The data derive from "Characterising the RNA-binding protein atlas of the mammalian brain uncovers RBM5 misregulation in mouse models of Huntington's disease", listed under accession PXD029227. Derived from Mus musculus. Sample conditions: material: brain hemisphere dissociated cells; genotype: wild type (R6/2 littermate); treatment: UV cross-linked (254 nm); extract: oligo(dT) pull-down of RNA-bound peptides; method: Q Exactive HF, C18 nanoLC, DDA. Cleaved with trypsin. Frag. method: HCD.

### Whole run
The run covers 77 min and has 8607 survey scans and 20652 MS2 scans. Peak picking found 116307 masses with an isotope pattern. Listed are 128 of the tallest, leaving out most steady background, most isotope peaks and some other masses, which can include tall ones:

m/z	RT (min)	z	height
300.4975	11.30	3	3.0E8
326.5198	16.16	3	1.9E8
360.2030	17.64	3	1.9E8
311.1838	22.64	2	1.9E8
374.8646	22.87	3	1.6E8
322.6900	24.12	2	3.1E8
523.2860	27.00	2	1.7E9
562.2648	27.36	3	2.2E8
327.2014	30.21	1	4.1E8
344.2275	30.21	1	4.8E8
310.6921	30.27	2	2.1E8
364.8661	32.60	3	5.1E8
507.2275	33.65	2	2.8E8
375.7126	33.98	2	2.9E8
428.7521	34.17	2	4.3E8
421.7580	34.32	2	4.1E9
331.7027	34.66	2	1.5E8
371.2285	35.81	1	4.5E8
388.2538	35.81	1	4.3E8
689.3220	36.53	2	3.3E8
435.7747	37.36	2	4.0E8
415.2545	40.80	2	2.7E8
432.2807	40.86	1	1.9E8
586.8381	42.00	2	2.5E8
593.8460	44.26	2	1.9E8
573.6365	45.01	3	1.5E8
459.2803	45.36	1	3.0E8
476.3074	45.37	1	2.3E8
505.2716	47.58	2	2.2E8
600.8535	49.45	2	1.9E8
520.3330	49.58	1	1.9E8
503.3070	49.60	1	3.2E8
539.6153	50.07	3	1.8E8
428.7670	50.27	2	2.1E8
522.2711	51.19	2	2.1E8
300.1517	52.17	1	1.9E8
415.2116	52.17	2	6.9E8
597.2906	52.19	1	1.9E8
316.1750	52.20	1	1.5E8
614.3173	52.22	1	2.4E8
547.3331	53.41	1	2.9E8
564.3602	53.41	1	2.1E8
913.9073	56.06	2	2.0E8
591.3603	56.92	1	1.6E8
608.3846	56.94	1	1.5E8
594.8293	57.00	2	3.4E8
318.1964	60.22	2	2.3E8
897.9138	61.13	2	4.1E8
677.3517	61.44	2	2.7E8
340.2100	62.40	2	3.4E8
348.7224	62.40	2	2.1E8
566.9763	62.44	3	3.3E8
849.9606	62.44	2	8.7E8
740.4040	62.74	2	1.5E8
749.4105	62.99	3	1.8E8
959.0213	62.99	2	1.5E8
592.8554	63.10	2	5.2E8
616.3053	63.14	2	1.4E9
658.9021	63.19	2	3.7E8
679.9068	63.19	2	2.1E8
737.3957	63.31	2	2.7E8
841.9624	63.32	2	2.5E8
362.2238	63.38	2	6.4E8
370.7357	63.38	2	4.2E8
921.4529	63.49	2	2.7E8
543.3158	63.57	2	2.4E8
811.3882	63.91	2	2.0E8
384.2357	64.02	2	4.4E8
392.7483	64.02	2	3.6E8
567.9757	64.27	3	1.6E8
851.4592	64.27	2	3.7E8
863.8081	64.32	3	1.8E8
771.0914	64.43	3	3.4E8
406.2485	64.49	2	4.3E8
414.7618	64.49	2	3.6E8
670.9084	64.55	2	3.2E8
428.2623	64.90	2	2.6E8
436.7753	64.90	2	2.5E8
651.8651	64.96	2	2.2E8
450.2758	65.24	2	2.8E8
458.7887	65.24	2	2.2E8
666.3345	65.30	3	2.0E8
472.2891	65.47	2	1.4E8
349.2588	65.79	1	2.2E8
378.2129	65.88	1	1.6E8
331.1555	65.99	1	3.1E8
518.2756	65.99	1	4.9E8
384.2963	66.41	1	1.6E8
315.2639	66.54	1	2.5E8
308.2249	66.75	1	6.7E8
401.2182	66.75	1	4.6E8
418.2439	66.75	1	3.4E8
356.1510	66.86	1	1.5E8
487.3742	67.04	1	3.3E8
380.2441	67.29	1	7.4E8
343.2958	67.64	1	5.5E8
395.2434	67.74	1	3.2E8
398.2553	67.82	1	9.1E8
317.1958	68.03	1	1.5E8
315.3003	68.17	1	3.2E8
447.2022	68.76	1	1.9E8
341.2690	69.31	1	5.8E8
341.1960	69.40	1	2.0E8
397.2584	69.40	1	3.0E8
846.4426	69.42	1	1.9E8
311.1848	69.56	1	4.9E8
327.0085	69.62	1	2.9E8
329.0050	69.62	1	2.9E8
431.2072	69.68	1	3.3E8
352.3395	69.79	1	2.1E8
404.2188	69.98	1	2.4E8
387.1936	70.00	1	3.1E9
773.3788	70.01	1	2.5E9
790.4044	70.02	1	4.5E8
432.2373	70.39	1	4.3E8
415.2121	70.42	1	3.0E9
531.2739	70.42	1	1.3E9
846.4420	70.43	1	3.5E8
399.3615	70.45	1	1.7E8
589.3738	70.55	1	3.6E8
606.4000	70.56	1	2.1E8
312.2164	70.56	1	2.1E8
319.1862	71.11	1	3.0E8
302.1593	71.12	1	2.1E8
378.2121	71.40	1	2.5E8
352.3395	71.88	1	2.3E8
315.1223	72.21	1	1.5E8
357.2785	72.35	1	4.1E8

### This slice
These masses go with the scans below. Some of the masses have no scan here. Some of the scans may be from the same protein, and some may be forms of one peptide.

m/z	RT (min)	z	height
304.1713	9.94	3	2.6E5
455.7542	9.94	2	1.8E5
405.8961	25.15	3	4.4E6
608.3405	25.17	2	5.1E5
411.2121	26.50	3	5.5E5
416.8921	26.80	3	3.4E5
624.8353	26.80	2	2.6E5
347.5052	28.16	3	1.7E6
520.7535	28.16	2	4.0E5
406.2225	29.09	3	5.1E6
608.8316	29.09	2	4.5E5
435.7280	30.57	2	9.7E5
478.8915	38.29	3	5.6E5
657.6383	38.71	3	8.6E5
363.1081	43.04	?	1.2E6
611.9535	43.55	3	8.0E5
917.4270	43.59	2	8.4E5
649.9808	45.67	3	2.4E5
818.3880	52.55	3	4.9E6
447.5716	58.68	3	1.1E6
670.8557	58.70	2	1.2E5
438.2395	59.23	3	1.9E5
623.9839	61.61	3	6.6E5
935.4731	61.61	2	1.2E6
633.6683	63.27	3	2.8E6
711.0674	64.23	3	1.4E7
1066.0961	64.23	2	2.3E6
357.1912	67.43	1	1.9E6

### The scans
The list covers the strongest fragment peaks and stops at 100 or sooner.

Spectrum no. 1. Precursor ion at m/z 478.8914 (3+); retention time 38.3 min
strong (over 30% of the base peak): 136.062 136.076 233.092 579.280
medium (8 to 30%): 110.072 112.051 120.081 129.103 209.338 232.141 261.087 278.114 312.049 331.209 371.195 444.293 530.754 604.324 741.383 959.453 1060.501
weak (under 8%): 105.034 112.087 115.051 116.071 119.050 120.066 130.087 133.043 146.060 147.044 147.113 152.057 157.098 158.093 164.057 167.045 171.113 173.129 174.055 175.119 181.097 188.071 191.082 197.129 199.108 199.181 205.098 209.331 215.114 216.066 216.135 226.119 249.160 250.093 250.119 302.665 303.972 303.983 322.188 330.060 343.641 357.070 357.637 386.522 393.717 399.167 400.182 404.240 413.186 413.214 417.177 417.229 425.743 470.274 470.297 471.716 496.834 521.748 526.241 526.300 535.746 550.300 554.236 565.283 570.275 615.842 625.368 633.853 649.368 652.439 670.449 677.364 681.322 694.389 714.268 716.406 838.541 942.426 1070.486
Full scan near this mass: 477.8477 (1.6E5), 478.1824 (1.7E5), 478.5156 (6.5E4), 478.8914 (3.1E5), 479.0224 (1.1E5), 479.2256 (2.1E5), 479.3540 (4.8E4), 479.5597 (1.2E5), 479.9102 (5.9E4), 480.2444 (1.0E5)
Peaks accounted for: 175.12 [y1], 232.14 [y2], 331.21 [y3], 444.29 [y4], 604.32 [y5], 302.67 [y5²⁺], 741.38 [y6], 371.20 [y6²⁺], 959.45 [y7], 1060.50 [y8], 530.75 [y8²⁺], 579.28 [y9²⁺], 386.52 [y9³⁺], 278.11 [b2], 158.09 [y1-NH3], 215.11 [y2-NH3], 942.43 [y7-NH3], 471.72 [y7-NH3²⁺], 521.75 [y8-H2O²⁺], 570.28 [y9-H2O²⁺], 261.09 [b2-NH3], 250.12 [a2], 129.10 [int VG-CO], 157.10 [int VG], 171.11 [int PT-CO], 181.10 [int PT-H2O], 199.11 [int PT], 399.17 [int PTW(diox)-H2O], 417.18 [int PTW(diox)], 554.24 [int PTW(diox)H], 714.27 [int PTW(diox)HC(cam)], 110.07 [imm(H)], 112.09 [imm(R-NH3)], 133.04 [imm(C(cam))], 136.08 [imm(Y)]
Peptide candidates: {"YNPTW(diox)HC(cam)IVGR": "90%"}
Protein: Dynein light chain 2, cytoplasmic (Dynll2, Q9D0M5) (or a close relative)

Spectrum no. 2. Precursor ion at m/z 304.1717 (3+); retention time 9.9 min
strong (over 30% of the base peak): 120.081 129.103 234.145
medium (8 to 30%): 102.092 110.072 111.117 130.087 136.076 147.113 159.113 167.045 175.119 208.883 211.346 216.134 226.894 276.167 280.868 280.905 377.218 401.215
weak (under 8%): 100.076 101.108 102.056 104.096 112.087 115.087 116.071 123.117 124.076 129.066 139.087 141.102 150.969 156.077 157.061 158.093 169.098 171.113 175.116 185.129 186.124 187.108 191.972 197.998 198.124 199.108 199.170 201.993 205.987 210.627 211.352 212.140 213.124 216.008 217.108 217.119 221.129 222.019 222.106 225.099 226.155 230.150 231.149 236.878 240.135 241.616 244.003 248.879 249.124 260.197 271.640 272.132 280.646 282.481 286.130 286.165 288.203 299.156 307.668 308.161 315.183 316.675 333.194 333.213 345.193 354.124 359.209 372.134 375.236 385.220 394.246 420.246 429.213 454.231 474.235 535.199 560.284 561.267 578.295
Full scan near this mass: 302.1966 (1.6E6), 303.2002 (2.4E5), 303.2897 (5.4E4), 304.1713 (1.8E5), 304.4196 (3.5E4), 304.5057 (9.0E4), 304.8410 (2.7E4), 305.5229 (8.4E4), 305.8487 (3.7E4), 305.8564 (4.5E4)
Peaks accounted for: 147.11 [y1], 234.15 [y2], 333.21 [y3], 420.25 [y4], 210.63 [y4²⁺], 230.15 [b2], 377.22 [b3], 578.30 [b5], 129.10 [y1-H2O], 130.09 [y1-NH3], 216.13 [y2-H2O], 217.12 [y2-NH3], 212.14 [b2-H2O], 213.12 [b2-NH3], 359.21 [b3-H2O], 474.24 [b4-NH3], 560.28 [b5-H2O], 561.27 [b5-NH3], 280.65 [b5-H2O²⁺], 101.11 [a1], 120.08 [imm(F)]
Peptide candidates: {"KTFNSVSK": "99%"}
Protein: Gamma-aminobutyric acid receptor subunit alpha-1 (Gabra1, P62812) (or a close relative)

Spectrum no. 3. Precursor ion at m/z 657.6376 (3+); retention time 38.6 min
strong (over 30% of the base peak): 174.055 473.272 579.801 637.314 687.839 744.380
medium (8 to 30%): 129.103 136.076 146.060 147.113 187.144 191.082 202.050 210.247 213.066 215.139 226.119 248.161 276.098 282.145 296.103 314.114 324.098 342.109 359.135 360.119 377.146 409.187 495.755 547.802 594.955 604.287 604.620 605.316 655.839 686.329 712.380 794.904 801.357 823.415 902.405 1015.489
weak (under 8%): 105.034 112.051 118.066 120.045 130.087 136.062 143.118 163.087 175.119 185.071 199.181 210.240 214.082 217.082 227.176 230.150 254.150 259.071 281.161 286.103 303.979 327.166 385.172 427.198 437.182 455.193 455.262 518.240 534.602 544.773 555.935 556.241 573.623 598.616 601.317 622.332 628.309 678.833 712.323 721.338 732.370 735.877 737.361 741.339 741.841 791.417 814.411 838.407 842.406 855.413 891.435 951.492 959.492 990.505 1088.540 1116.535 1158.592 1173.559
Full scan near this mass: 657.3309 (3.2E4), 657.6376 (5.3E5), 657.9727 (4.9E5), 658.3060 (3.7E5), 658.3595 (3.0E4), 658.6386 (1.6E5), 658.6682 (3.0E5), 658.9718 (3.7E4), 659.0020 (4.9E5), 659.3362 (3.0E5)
Peaks accounted for: none
Peptide candidates: no confident match

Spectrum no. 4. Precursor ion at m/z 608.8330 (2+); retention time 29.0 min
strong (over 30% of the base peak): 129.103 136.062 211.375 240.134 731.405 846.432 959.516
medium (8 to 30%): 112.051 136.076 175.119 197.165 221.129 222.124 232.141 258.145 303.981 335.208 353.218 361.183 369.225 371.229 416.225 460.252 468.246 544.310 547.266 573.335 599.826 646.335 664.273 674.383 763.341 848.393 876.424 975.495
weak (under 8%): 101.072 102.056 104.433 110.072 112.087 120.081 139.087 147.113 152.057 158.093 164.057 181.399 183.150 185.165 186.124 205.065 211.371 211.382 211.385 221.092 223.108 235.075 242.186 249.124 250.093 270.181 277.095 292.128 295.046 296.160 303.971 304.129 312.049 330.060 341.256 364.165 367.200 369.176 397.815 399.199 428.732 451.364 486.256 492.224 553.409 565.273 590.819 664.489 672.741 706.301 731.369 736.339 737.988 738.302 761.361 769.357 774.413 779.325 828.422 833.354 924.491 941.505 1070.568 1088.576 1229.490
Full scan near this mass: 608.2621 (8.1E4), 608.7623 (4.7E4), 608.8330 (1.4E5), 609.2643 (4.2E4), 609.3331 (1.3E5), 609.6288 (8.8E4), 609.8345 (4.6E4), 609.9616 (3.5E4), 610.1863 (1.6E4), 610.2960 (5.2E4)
Peaks accounted for: 175.12 [y1], 232.14 [y2], 361.18 [y3], 460.25 [y4], 573.34 [y5], 674.38 [y6], 731.41 [y7], 846.43 [y8], 959.52 [y9], 544.31 [y10²⁺], 258.15 [b2], 371.23 [b3], 486.26 [b4], 158.09 [y1-NH3], 828.42 [y8-H2O], 941.51 [y9-H2O], 240.13 [b2-H2O], 353.22 [b3-H2O], 468.25 [b4-H2O], 102.06 [a1], 599.83 [precursor-H2O²⁺], 242.19 [int KL], 112.09 [imm(R-NH3)]
Peptide candidates: {"EKLN(deam)GTIVEGR": "99%"}
Protein: RNA binding protein fox-1 homolog 3 (Rbfox3, Q8BIF2)

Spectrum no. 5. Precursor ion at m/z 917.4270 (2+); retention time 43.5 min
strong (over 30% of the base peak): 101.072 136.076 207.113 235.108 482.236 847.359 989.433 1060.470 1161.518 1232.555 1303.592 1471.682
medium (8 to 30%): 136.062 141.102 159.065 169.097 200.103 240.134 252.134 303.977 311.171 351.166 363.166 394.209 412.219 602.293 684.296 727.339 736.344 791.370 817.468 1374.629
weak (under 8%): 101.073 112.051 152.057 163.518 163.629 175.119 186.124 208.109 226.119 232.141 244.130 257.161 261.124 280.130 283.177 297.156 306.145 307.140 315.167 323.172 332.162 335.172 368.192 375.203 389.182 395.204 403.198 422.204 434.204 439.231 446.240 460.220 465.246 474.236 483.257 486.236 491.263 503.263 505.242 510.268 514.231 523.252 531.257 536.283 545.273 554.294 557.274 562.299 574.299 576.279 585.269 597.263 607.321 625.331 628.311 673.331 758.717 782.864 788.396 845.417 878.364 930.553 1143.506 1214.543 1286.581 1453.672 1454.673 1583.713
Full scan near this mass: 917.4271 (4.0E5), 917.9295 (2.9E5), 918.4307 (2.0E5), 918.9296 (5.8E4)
Peaks accounted for: 175.12 [y1], 232.14 [y2], 395.20 [y3], 482.24 [y4], 597.26 [y5], 684.30 [y6], 847.36 [y7], 989.43 [y9], 1060.47 [y10], 1161.52 [y11], 1232.56 [y12], 1303.59 [y13], 1374.63 [y14], 1471.68 [y15], 736.34 [y15²⁺], 235.11 [b2], 363.17 [b3], 460.22 [b4], 531.26 [b5], 602.29 [b6], 673.33 [b7], 845.42 [b9], 1143.51 [y11-H2O], 1214.54 [y12-H2O], 1453.67 [y15-H2O], 727.34 [y15-H2O²⁺], 791.37 [y16-H2O²⁺], 514.23 [b5-NH3], 585.27 [b6-NH3], 207.11 [a2], 335.17 [a3], 503.26 [a5], 574.30 [a6], 141.10 [int PA-CO], 169.10 [int PA], 200.10 [int AQ], 226.12 [int QP], 240.13 [int PAA], 244.13 [int AAT], 297.16 [int AQP], 306.15 [int AAY], 311.17 [int PAAA], 315.17 [int AAAT], 368.19 [int AQPA], 412.22 [int PAAAT], 483.26 [int PAAATA], 101.07 [imm(Q)], 136.08 [imm(Y)], 1454.67 [y15-H2O+i]
Peptide candidates: {"YAQPAAATAAAYSDSYGR": "99%"}
Protein: RNA binding protein fox-1 homolog 3 (Rbfox3, Q8BIF2)

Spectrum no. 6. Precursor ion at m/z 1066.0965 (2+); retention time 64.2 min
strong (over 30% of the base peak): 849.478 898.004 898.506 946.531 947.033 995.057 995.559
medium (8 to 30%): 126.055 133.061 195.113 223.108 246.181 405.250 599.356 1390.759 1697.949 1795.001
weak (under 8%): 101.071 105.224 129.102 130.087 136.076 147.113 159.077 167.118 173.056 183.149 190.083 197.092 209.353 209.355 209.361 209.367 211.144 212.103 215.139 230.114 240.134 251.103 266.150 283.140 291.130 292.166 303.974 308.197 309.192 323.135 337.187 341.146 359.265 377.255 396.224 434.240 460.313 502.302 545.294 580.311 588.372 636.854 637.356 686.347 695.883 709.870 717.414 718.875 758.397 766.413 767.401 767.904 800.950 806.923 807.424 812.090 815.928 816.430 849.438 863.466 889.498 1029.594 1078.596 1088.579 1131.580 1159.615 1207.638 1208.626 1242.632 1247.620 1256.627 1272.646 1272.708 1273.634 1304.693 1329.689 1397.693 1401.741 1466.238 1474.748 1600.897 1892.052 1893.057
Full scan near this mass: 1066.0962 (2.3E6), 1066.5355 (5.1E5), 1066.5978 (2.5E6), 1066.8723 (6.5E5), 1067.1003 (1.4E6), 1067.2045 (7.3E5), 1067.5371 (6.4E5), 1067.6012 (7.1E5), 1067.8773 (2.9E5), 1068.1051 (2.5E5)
Peaks accounted for: 147.11 [y1], 246.18 [y2], 359.27 [y3], 460.31 [y4], 588.37 [y5], 717.41 [y6], 1029.59 [y10], 1390.76 [y13], 695.88 [y13²⁺], 1600.90 [y15], 800.95 [y15²⁺], 1697.95 [y16], 849.48 [y16²⁺], 1795.00 [y17], 898.00 [y17²⁺], 1892.05 [y18], 946.53 [y18²⁺], 995.06 [y19²⁺], 240.13 [b3], 337.19 [b4], 434.24 [b5], 1159.62 [b12], 129.10 [y1-H2O], 130.09 [y1-NH3], 889.50 [y17-NH3²⁺], 309.19 [a4], 266.15 [int APP], 292.17 [int PPP], 308.20 [int PPI], 405.25 [int PPPI], 502.30 [int PPPPI], 599.36 [int PPPPPI], 101.07 [imm(Q)], 136.08 [imm(Y)], 898.51 [y17²⁺+i], 947.03 [y18²⁺+i], 995.56 [y19²⁺+i], 1893.06 [y18+i]
Peptide candidates: {"AAPPPPPIPTYGAALEQTLVK": "99%"}
Protein: RNA binding protein fox-1 homolog 3 (Rbfox3, Q8BIF2)

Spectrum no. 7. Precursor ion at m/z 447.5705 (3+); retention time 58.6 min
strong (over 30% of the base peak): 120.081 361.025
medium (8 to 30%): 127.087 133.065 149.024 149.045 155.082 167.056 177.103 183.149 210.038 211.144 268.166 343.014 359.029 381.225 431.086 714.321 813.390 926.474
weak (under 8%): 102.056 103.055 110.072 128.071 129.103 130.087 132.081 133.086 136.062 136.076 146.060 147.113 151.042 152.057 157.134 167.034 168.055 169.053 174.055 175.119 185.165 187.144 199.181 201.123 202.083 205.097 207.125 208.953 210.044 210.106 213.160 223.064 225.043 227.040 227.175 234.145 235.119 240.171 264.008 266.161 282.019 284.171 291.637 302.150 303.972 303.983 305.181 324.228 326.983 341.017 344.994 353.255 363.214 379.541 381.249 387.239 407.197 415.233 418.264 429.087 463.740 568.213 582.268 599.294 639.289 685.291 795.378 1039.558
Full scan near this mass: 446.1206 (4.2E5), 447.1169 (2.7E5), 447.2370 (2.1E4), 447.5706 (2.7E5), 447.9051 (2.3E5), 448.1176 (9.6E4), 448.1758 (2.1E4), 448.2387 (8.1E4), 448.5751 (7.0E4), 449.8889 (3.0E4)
Peaks accounted for: 147.11 [y1], 284.17 [y2], 381.23 [y3], 599.29 [y4], 714.32 [y5], 813.39 [y6], 407.20 [y6²⁺], 926.47 [y7], 463.74 [y7²⁺], 1039.56 [y8], 379.54 [y9³⁺], 205.10 [b2], 302.15 [b3], 415.23 [b4], 129.10 [y1-H2O], 130.09 [y1-NH3], 266.16 [y2-H2O], 363.21 [y3-H2O], 582.27 [y4-NH3], 291.64 [y4-NH3²⁺], 795.38 [y6-H2O], 177.10 [a2], 387.24 [a4], 268.17 [int GPL], 324.23 [int PLI], 381.25 [int GPLI], 568.21 [int DW(diox)PH], 110.07 [imm(H)], 120.08 [imm(F)]
Peptide candidates: {"FGPLIVDW(diox)PHK": "90%"}
Protein: Cytoplasmic polyadenylation element-binding protein 4 (Cpeb4, Q7TN98)

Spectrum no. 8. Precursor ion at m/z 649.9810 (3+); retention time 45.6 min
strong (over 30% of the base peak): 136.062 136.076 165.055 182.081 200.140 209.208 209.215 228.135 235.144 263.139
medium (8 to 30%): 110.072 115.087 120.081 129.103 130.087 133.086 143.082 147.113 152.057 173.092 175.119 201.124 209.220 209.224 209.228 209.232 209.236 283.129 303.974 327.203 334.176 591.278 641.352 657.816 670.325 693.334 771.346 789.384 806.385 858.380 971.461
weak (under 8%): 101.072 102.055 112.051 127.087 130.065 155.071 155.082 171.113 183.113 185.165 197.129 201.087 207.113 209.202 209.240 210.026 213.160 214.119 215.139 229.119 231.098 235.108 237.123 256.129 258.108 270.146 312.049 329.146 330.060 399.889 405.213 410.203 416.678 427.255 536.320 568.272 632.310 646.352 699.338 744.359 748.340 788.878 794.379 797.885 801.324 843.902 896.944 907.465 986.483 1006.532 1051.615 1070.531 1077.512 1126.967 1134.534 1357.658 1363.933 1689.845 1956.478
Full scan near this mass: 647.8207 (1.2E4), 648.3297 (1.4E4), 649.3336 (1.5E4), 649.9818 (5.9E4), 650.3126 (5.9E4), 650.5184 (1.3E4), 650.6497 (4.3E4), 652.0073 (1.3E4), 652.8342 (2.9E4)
Peaks accounted for: 182.08 [y1], 283.13 [y2], 1357.66 [y12], 263.14 [b2], 334.18 [b3], 405.21 [b4], 591.28 [b6], 670.33 [b12²⁺], 797.89 [b15²⁺], 788.88 [b15-H2O²⁺], 235.14 [a2], 214.12 [int AAA], 256.13 [int GPT], 258.11 [int AAD], 270.15 [int PTA], 329.15 [int AAAD], 110.07 [imm(H)], 136.08 [imm(Y)]
Peptide candidates: {"VYAAADPYHHTIGPTATY": "90%"}
Protein: RNA binding protein fox-1 homolog 3 (Rbfox3, Q8BIF2)

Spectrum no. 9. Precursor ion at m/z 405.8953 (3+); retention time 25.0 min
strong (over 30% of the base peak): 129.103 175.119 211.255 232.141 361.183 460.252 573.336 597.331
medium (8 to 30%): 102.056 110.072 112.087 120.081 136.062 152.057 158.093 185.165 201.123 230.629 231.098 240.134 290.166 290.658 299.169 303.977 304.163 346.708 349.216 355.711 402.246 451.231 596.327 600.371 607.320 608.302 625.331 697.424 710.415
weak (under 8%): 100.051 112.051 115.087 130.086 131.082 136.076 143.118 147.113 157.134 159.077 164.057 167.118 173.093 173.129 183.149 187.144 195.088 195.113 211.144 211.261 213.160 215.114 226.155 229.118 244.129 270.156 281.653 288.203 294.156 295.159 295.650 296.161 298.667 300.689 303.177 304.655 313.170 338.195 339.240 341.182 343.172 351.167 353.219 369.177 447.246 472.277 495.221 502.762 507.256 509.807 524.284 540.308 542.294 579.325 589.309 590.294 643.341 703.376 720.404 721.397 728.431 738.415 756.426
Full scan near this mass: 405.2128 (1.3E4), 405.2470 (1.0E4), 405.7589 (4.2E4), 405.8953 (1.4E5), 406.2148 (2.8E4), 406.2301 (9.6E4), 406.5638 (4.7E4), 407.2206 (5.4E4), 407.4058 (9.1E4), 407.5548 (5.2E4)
Against scan 4, this peptide measures about 0.99 Da lighter. The peaks in common include scan 4's y1, y2, y3, y4 and y5.
Peaks accounted for: 175.12 [y1], 232.14 [y2], 361.18 [y3], 460.25 [y4], 230.63 [y4²⁺], 573.34 [y5], 542.29 [b5], 643.34 [b6], 756.43 [b7], 158.09 [y1-NH3], 215.11 [y2-NH3], 343.17 [y3-H2O], 240.13 [b2-H2O], 353.22 [b3-H2O], 524.28 [b5-H2O], 625.33 [b6-H2O], 313.17 [b6-H2O²⁺], 738.42 [b7-H2O], 102.06 [a1], 728.43 [a7], 131.08 [int GT-CO], 159.08 [int GT], 185.17 [int IV-CO], 201.12 [int VE-CO], 213.16 [int IV], 229.12 [int VE], 112.09 [imm(R-NH3)]
Peptide candidates: {"EKLNGTIVEGR": "99%"}
Protein: RNA binding protein fox-1 homolog 3 (Rbfox3, Q8BIF2)

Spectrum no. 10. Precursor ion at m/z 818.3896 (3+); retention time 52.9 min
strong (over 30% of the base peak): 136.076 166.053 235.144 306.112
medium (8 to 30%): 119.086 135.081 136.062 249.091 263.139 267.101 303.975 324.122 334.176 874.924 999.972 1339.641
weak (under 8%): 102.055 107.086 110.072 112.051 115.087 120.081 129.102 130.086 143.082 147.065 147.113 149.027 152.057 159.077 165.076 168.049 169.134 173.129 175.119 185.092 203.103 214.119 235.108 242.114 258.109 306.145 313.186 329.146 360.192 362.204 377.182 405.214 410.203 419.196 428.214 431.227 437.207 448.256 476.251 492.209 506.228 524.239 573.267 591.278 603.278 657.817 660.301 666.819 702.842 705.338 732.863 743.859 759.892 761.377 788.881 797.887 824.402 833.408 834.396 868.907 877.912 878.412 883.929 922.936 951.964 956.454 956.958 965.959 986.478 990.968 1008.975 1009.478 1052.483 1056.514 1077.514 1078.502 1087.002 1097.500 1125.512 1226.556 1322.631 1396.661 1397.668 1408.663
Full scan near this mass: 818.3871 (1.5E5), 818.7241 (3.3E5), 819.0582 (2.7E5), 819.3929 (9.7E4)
Against scan 8, this peptide measures about 505.23 Da heavier. Recurring here: scan 8's b2, b3, b4, b6 and b15²⁺.
Peaks accounted for: 166.05 [y1], 267.10 [y2], 324.12 [y3], 437.21 [y4], 524.24 [y5], 263.14 [b2], 334.18 [b3], 405.21 [b4], 476.25 [b5], 591.28 [b6], 1125.51 [b10], 1226.56 [b11], 1339.64 [b12], 1396.66 [b13], 797.89 [b15²⁺], 833.41 [b16²⁺], 883.93 [b17²⁺], 1008.98 [b19²⁺], 102.06 [y1-CH4SO], 203.10 [y2-CH4SO], 249.09 [y2-H2O], 306.11 [y3-H2O], 419.20 [y4-H2O], 506.23 [y5-H2O], 922.94 [y17-H2O²⁺], 1087.00 [y21-H2O²⁺], 573.27 [b6-H2O], 788.88 [b15-H2O²⁺], 824.40 [b16-H2O²⁺], 874.92 [b17-H2O²⁺], 956.45 [b18-H2O²⁺], 999.97 [b19-H2O²⁺], 1056.51 [b20-H2O²⁺], 235.14 [a2], 448.26 [a5], 115.09 [int AA-CO], 143.08 [int AA], 159.08 [int GT], 214.12 [int AAA], 235.11 [int YA], 258.11 [int AAD], 306.15 [int YAA], 329.15 [int AAAD], 377.18 [int YAAA], 110.07 [imm(H)], 136.08 [imm(Y)], 1009.48 [b19²⁺+i], 1397.67 [b13+i]
Peptide candidates: {"VYAAADPYHHTIGPTATYSIGTM(ox)": "99%"}
Protein: RNA binding protein fox-1 homolog 3 (Rbfox3, Q8BIF2)

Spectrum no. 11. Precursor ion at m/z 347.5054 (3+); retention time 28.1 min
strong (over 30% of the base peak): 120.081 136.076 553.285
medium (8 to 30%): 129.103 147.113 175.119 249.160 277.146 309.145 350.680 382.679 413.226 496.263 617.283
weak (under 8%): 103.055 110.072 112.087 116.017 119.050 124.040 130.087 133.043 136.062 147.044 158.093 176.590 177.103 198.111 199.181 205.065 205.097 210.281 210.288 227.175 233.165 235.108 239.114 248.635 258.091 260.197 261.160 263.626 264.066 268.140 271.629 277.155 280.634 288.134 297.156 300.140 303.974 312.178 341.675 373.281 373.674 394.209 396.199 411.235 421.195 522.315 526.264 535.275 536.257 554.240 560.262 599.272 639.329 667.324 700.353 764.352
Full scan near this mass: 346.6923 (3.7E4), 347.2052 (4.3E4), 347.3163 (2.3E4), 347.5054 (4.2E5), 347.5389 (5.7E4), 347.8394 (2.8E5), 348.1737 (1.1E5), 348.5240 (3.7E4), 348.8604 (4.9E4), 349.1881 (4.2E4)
Peaks accounted for: 175.12 [y1], 312.18 [y2], 413.23 [y3], 560.26 [y4], 280.63 [y4²⁺], 617.28 [y5], 309.15 [y5²⁺], 764.35 [y6], 382.68 [y6²⁺], 277.16 [b2], 158.09 [y1-NH3], 396.20 [y3-NH3], 198.11 [y3-H2O²⁺], 496.26 [y4-CH4SO], 248.64 [y4-CH4SO²⁺], 271.63 [y4-H2O²⁺], 553.29 [y5-CH4SO], 599.27 [y5-H2O], 277.15 [y5-CH4SO²⁺], 300.14 [y5-H2O²⁺], 700.35 [y6-CH4SO], 350.68 [y6-CH4SO²⁺], 373.67 [y6-H2O²⁺], 249.16 [a2], 177.10 [int FG-CO], 205.07 [int GM(ox)], 205.10 [int FG], 233.17 [int IF-CO], 239.11 [int TH], 261.16 [int IF], 110.07 [imm(H)], 112.09 [imm(R-NH3)], 120.08 [imm(F)], 136.08 [imm(Y)]
Peptide candidates: {"YIFGM(ox)THR": "99%"}
Protein: NADH dehydrogenase [ubiquinone] 1 alpha subcomplex subunit 9, mitochondrial (Ndufa9, Q9DC69)

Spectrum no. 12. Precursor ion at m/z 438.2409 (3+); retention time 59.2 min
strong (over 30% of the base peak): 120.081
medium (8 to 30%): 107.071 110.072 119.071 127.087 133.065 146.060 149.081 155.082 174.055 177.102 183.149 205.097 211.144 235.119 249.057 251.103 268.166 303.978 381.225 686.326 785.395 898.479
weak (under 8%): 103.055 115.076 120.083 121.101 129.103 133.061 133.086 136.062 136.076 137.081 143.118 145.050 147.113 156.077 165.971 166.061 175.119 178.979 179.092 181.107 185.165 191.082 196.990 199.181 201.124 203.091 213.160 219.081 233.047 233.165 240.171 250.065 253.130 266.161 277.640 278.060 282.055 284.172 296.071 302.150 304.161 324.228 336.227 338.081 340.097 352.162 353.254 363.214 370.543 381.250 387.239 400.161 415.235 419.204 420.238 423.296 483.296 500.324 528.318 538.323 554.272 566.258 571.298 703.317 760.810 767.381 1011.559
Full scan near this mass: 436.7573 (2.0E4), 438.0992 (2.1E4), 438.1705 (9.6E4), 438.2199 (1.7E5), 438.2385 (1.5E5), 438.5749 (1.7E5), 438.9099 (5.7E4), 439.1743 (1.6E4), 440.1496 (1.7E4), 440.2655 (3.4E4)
Compared with scan 7, this peptide measures about 27.99 Da lighter. Recurring here: that scan's b2, b3, b4, y1, y2 and y3. Shifted by that mass: scan 7's y4 to 571.30, y5 to 686.33, y6 to 785.40, y7 to 898.48, y8 to 1011.56.
Peaks accounted for: 147.11 [y1], 284.17 [y2], 381.23 [y3], 571.30 [y4], 686.33 [y5], 785.40 [y6], 898.48 [y7], 1011.56 [y8], 205.10 [b2], 302.15 [b3], 415.24 [b4], 528.32 [b5], 129.10 [y1-H2O], 266.16 [y2-H2O], 363.21 [y3-H2O], 554.27 [y4-NH3], 277.64 [y4-NH3²⁺], 767.38 [y6-H2O], 177.10 [a2], 387.24 [a4], 500.32 [a5], 127.09 [int GP-CO], 155.08 [int GP], 183.15 [int PL-CO], 185.17 [int IV-CO], 211.14 [int PL], 213.16 [int IV], 235.12 [int PH], 268.17 [int GPL], 324.23 [int PLI], 381.25 [int GPLI], 423.30 [int PLIV], 538.32 [int PLIVD], 110.07 [imm(H)], 120.08 [imm(F)]
Peptide candidates: {"FGPLIVDW(kyn)PHK": "90%"}
Protein: Cytoplasmic polyadenylation element-binding protein 4 (Cpeb4, Q7TN98)

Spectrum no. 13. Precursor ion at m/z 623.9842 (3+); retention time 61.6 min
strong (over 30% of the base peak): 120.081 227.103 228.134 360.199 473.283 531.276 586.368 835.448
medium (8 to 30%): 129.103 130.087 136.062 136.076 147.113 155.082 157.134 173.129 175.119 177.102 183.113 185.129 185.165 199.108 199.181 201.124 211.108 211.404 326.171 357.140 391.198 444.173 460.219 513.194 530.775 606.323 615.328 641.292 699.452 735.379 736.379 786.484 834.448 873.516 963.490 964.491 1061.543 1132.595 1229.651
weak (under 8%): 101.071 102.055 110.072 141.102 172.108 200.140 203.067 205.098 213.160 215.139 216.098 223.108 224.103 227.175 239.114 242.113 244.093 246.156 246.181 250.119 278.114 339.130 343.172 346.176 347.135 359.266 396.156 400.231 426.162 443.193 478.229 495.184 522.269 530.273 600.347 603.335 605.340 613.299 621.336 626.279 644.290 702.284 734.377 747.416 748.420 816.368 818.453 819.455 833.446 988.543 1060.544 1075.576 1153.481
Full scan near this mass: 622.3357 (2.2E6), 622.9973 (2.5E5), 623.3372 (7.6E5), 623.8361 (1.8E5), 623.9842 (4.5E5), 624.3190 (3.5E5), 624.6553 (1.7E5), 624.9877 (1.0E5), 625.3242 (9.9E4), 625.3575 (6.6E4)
Peaks accounted for: 175.12 [y1], 246.16 [y2], 360.20 [y3], 473.28 [y4], 586.37 [y5], 699.45 [y6], 786.48 [y7], 873.52 [y8], 988.54 [y9], 1075.58 [y10], 1132.60 [y11], 1229.65 [y12], 615.33 [y12²⁺], 228.13 [b2], 391.20 [b3], 478.23 [b4], 641.29 [b5], 343.17 [y3-NH3], 606.32 [y12-H2O²⁺], 211.11 [b2-NH3], 460.22 [b4-H2O], 1153.48 [b11-H2O], 200.14 [a2], 613.30 [a5], 224.10 [int PGS-H2O], 242.11 [int PGS], 357.14 [int PGSD], 444.17 [int PGSDS], 136.08 [imm(Y)]
Peptide candidates: {"LNYSYPGSDSSLLINAR": "99%"}
Protein: Cytoplasmic polyadenylation element-binding protein 4 (Cpeb4, Q7TN98)
Probably mixed in: THPSVVPGC(cam)IAFSLPQR/3 at m/z 622.66, with 239.11 [b2], 400.23 [y3], 522.27 [b5], 600.35 [y5], 621.34 [b6], 747.42 [y6], 818.45 [y7]

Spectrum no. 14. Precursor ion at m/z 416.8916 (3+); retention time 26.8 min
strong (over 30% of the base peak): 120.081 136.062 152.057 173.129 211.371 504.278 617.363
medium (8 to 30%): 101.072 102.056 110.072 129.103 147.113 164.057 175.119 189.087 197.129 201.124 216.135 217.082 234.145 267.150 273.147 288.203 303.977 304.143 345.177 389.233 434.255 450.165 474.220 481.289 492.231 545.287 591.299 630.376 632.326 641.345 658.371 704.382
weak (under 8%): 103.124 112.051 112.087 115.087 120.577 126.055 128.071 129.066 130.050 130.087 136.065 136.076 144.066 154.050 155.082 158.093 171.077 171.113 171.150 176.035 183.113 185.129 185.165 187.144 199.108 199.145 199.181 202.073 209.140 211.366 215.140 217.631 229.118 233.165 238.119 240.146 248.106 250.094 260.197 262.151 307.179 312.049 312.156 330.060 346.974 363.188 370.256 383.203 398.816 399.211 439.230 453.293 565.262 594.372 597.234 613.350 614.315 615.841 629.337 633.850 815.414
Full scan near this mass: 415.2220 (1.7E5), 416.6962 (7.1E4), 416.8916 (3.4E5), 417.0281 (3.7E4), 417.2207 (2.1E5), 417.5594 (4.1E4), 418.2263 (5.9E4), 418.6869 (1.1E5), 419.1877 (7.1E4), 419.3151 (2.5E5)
Peaks accounted for: 147.11 [y1], 234.15 [y2], 363.19 [y3], 492.23 [y4], 591.30 [y5], 704.38 [y6], 304.14 [b2], 545.29 [b4], 273.15 [b4²⁺], 658.37 [b5], 129.10 [y1-H2O], 130.09 [y1-NH3], 216.14 [y2-H2O], 345.18 [y3-H2O], 474.22 [y4-H2O], 815.41 [y7-NH3], 240.15 [b2-CH4SO], 481.29 [b4-CH4SO], 594.37 [b5-CH4SO], 641.35 [b5-NH3], 389.23 [a3], 630.38 [a5], 101.07 [imm(Q)], 102.06 [imm(E)], 112.09 [imm(R-NH3)]
Peptide candidates: {"RM(ox)LQLVEESK": "99%"}
Protein: Synaptosomal-associated protein 25 (Snap25, P60879)

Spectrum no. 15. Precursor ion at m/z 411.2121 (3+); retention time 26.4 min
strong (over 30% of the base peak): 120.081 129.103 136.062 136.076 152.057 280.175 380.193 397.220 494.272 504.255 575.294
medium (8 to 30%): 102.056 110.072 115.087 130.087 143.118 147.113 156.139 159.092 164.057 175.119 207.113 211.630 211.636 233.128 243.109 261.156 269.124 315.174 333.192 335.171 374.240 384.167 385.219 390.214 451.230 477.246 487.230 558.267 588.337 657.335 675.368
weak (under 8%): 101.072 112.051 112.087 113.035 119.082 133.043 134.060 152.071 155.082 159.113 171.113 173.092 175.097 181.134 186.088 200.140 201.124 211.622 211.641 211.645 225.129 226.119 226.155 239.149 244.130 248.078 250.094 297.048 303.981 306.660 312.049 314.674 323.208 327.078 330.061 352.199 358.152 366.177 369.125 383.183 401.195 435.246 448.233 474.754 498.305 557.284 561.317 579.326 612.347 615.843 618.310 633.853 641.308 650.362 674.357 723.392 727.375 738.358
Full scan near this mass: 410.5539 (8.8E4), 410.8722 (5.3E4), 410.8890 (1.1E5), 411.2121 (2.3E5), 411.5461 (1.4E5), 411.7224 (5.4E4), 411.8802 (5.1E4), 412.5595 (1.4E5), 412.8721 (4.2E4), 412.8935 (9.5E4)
Peaks accounted for: 147.11 [y1], 333.19 [y2], 390.21 [y3], 504.26 [y4], 575.29 [y5], 738.36 [y6], 226.16 [b2], 397.22 [b4], 494.27 [b5], 657.34 [b6], 129.10 [y1-H2O], 130.09 [y1-NH3], 487.23 [y4-NH3], 558.27 [y5-NH3], 380.19 [b4-NH3], 477.25 [b5-NH3], 243.11 [int ANG], 269.12 [int PGN], 358.15 [int NGW], 366.18 [int PGNP], 136.08 [imm(Y)], 159.09 [imm(W)]
Peptide candidates: {"KPGNPYANGWK": "99%"}
Protein: RNA binding protein fox-1 homolog 3 (Rbfox3, Q8BIF2)

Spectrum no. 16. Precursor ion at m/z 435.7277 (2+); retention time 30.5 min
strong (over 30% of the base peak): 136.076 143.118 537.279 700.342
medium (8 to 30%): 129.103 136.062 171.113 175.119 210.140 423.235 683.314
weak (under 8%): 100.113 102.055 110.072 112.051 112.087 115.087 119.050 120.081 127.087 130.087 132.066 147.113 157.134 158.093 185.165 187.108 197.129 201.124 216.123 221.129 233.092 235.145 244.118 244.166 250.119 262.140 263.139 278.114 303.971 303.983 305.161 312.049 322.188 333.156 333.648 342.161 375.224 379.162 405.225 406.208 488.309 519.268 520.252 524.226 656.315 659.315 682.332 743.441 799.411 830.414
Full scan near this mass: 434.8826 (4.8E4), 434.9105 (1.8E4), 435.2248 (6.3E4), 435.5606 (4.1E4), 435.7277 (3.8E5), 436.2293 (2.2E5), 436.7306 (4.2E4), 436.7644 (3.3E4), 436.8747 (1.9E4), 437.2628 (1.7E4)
Peaks accounted for: 175.12 [y1], 322.19 [y2], 423.24 [y3], 537.28 [y4], 700.34 [y5], 799.41 [y6], 171.11 [b2], 158.09 [y1-NH3], 305.16 [y2-NH3], 405.23 [y3-H2O], 406.21 [y3-NH3], 519.27 [y4-H2O], 520.25 [y4-NH3], 682.33 [y5-H2O], 683.31 [y5-NH3], 342.16 [y5-NH3²⁺], 143.12 [a2], 235.15 [int VY-CO], 250.12 [int YN-CO], 263.14 [int VY], 278.11 [int YN], 379.16 [int YNT], 112.09 [imm(R-NH3)], 120.08 [imm(F)], 136.08 [imm(Y)]
Peptide candidates: {"AVYNTFR": "99%"}
Protein: RNA binding protein fox-1 homolog 3 (Rbfox3, Q8BIF2)

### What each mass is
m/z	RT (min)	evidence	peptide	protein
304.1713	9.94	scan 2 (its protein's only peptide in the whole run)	KTFNSVSK	Gabra1 (or a close relative) (rests on one peptide)
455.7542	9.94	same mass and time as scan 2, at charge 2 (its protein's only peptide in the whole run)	KTFNSVSK	Gabra1 (or a close relative) (rests on one peptide)
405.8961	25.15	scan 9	EKLNGTIVEGR	Rbfox3
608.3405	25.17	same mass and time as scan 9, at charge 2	EKLNGTIVEGR	Rbfox3
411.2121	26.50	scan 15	KPGNPYANGWK	Rbfox3
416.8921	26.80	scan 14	RM(ox)LQLVEESK	Snap25
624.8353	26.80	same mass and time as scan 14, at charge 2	RM(ox)LQLVEESK	Snap25
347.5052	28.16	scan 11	YIFGM(ox)THR	Ndufa9
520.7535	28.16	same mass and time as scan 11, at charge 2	YIFGM(ox)THR	Ndufa9
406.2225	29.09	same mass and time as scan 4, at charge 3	EKLN(deam)GTIVEGR	Rbfox3
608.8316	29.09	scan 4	EKLN(deam)GTIVEGR	Rbfox3
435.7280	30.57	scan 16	AVYNTFR	Rbfox3
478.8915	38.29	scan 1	YNPTW(diox)HC(cam)IVGR	Dynll2 (or a close relative)
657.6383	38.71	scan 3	unknown	-
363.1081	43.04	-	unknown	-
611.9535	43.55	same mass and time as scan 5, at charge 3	YAQPAAATAAAYSDSYGR	Rbfox3
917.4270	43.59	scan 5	YAQPAAATAAAYSDSYGR	Rbfox3
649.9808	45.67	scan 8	VYAAADPYHHTIGPTATY	Rbfox3
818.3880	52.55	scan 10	VYAAADPYHHTIGPTATYSIGTM(ox)	Rbfox3
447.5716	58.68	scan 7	FGPLIVDW(diox)PHK	Cpeb4
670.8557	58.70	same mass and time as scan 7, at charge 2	FGPLIVDW(diox)PHK	Cpeb4
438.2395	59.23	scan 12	FGPLIVDW(kyn)PHK	Cpeb4
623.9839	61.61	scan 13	LNYSYPGSDSSLLINAR	Cpeb4
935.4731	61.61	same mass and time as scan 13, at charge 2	LNYSYPGSDSSLLINAR	Cpeb4
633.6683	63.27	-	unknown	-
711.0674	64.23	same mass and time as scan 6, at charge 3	AAPPPPPIPTYGAALEQTLVK	Rbfox3
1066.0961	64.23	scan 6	AAPPPPPIPTYGAALEQTLVK	Rbfox3
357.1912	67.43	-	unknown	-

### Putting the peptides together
- Scans 4, 5, 6, 8, 9, 10, 15 and 16: 7 peptides of RNA binding protein fox-1 homolog 3 (Rbfox3, Q8BIF2). These scans cover residues 156-166, 182-192, 233-260 and 320-360 of its 374 residues.
- Scans 7, 12 and 13: 2 peptides of Cytoplasmic polyadenylation element-binding protein 4 (Cpeb4, Q7TN98). These scans cover residues 405-421 and 495-505 of its 729 residues.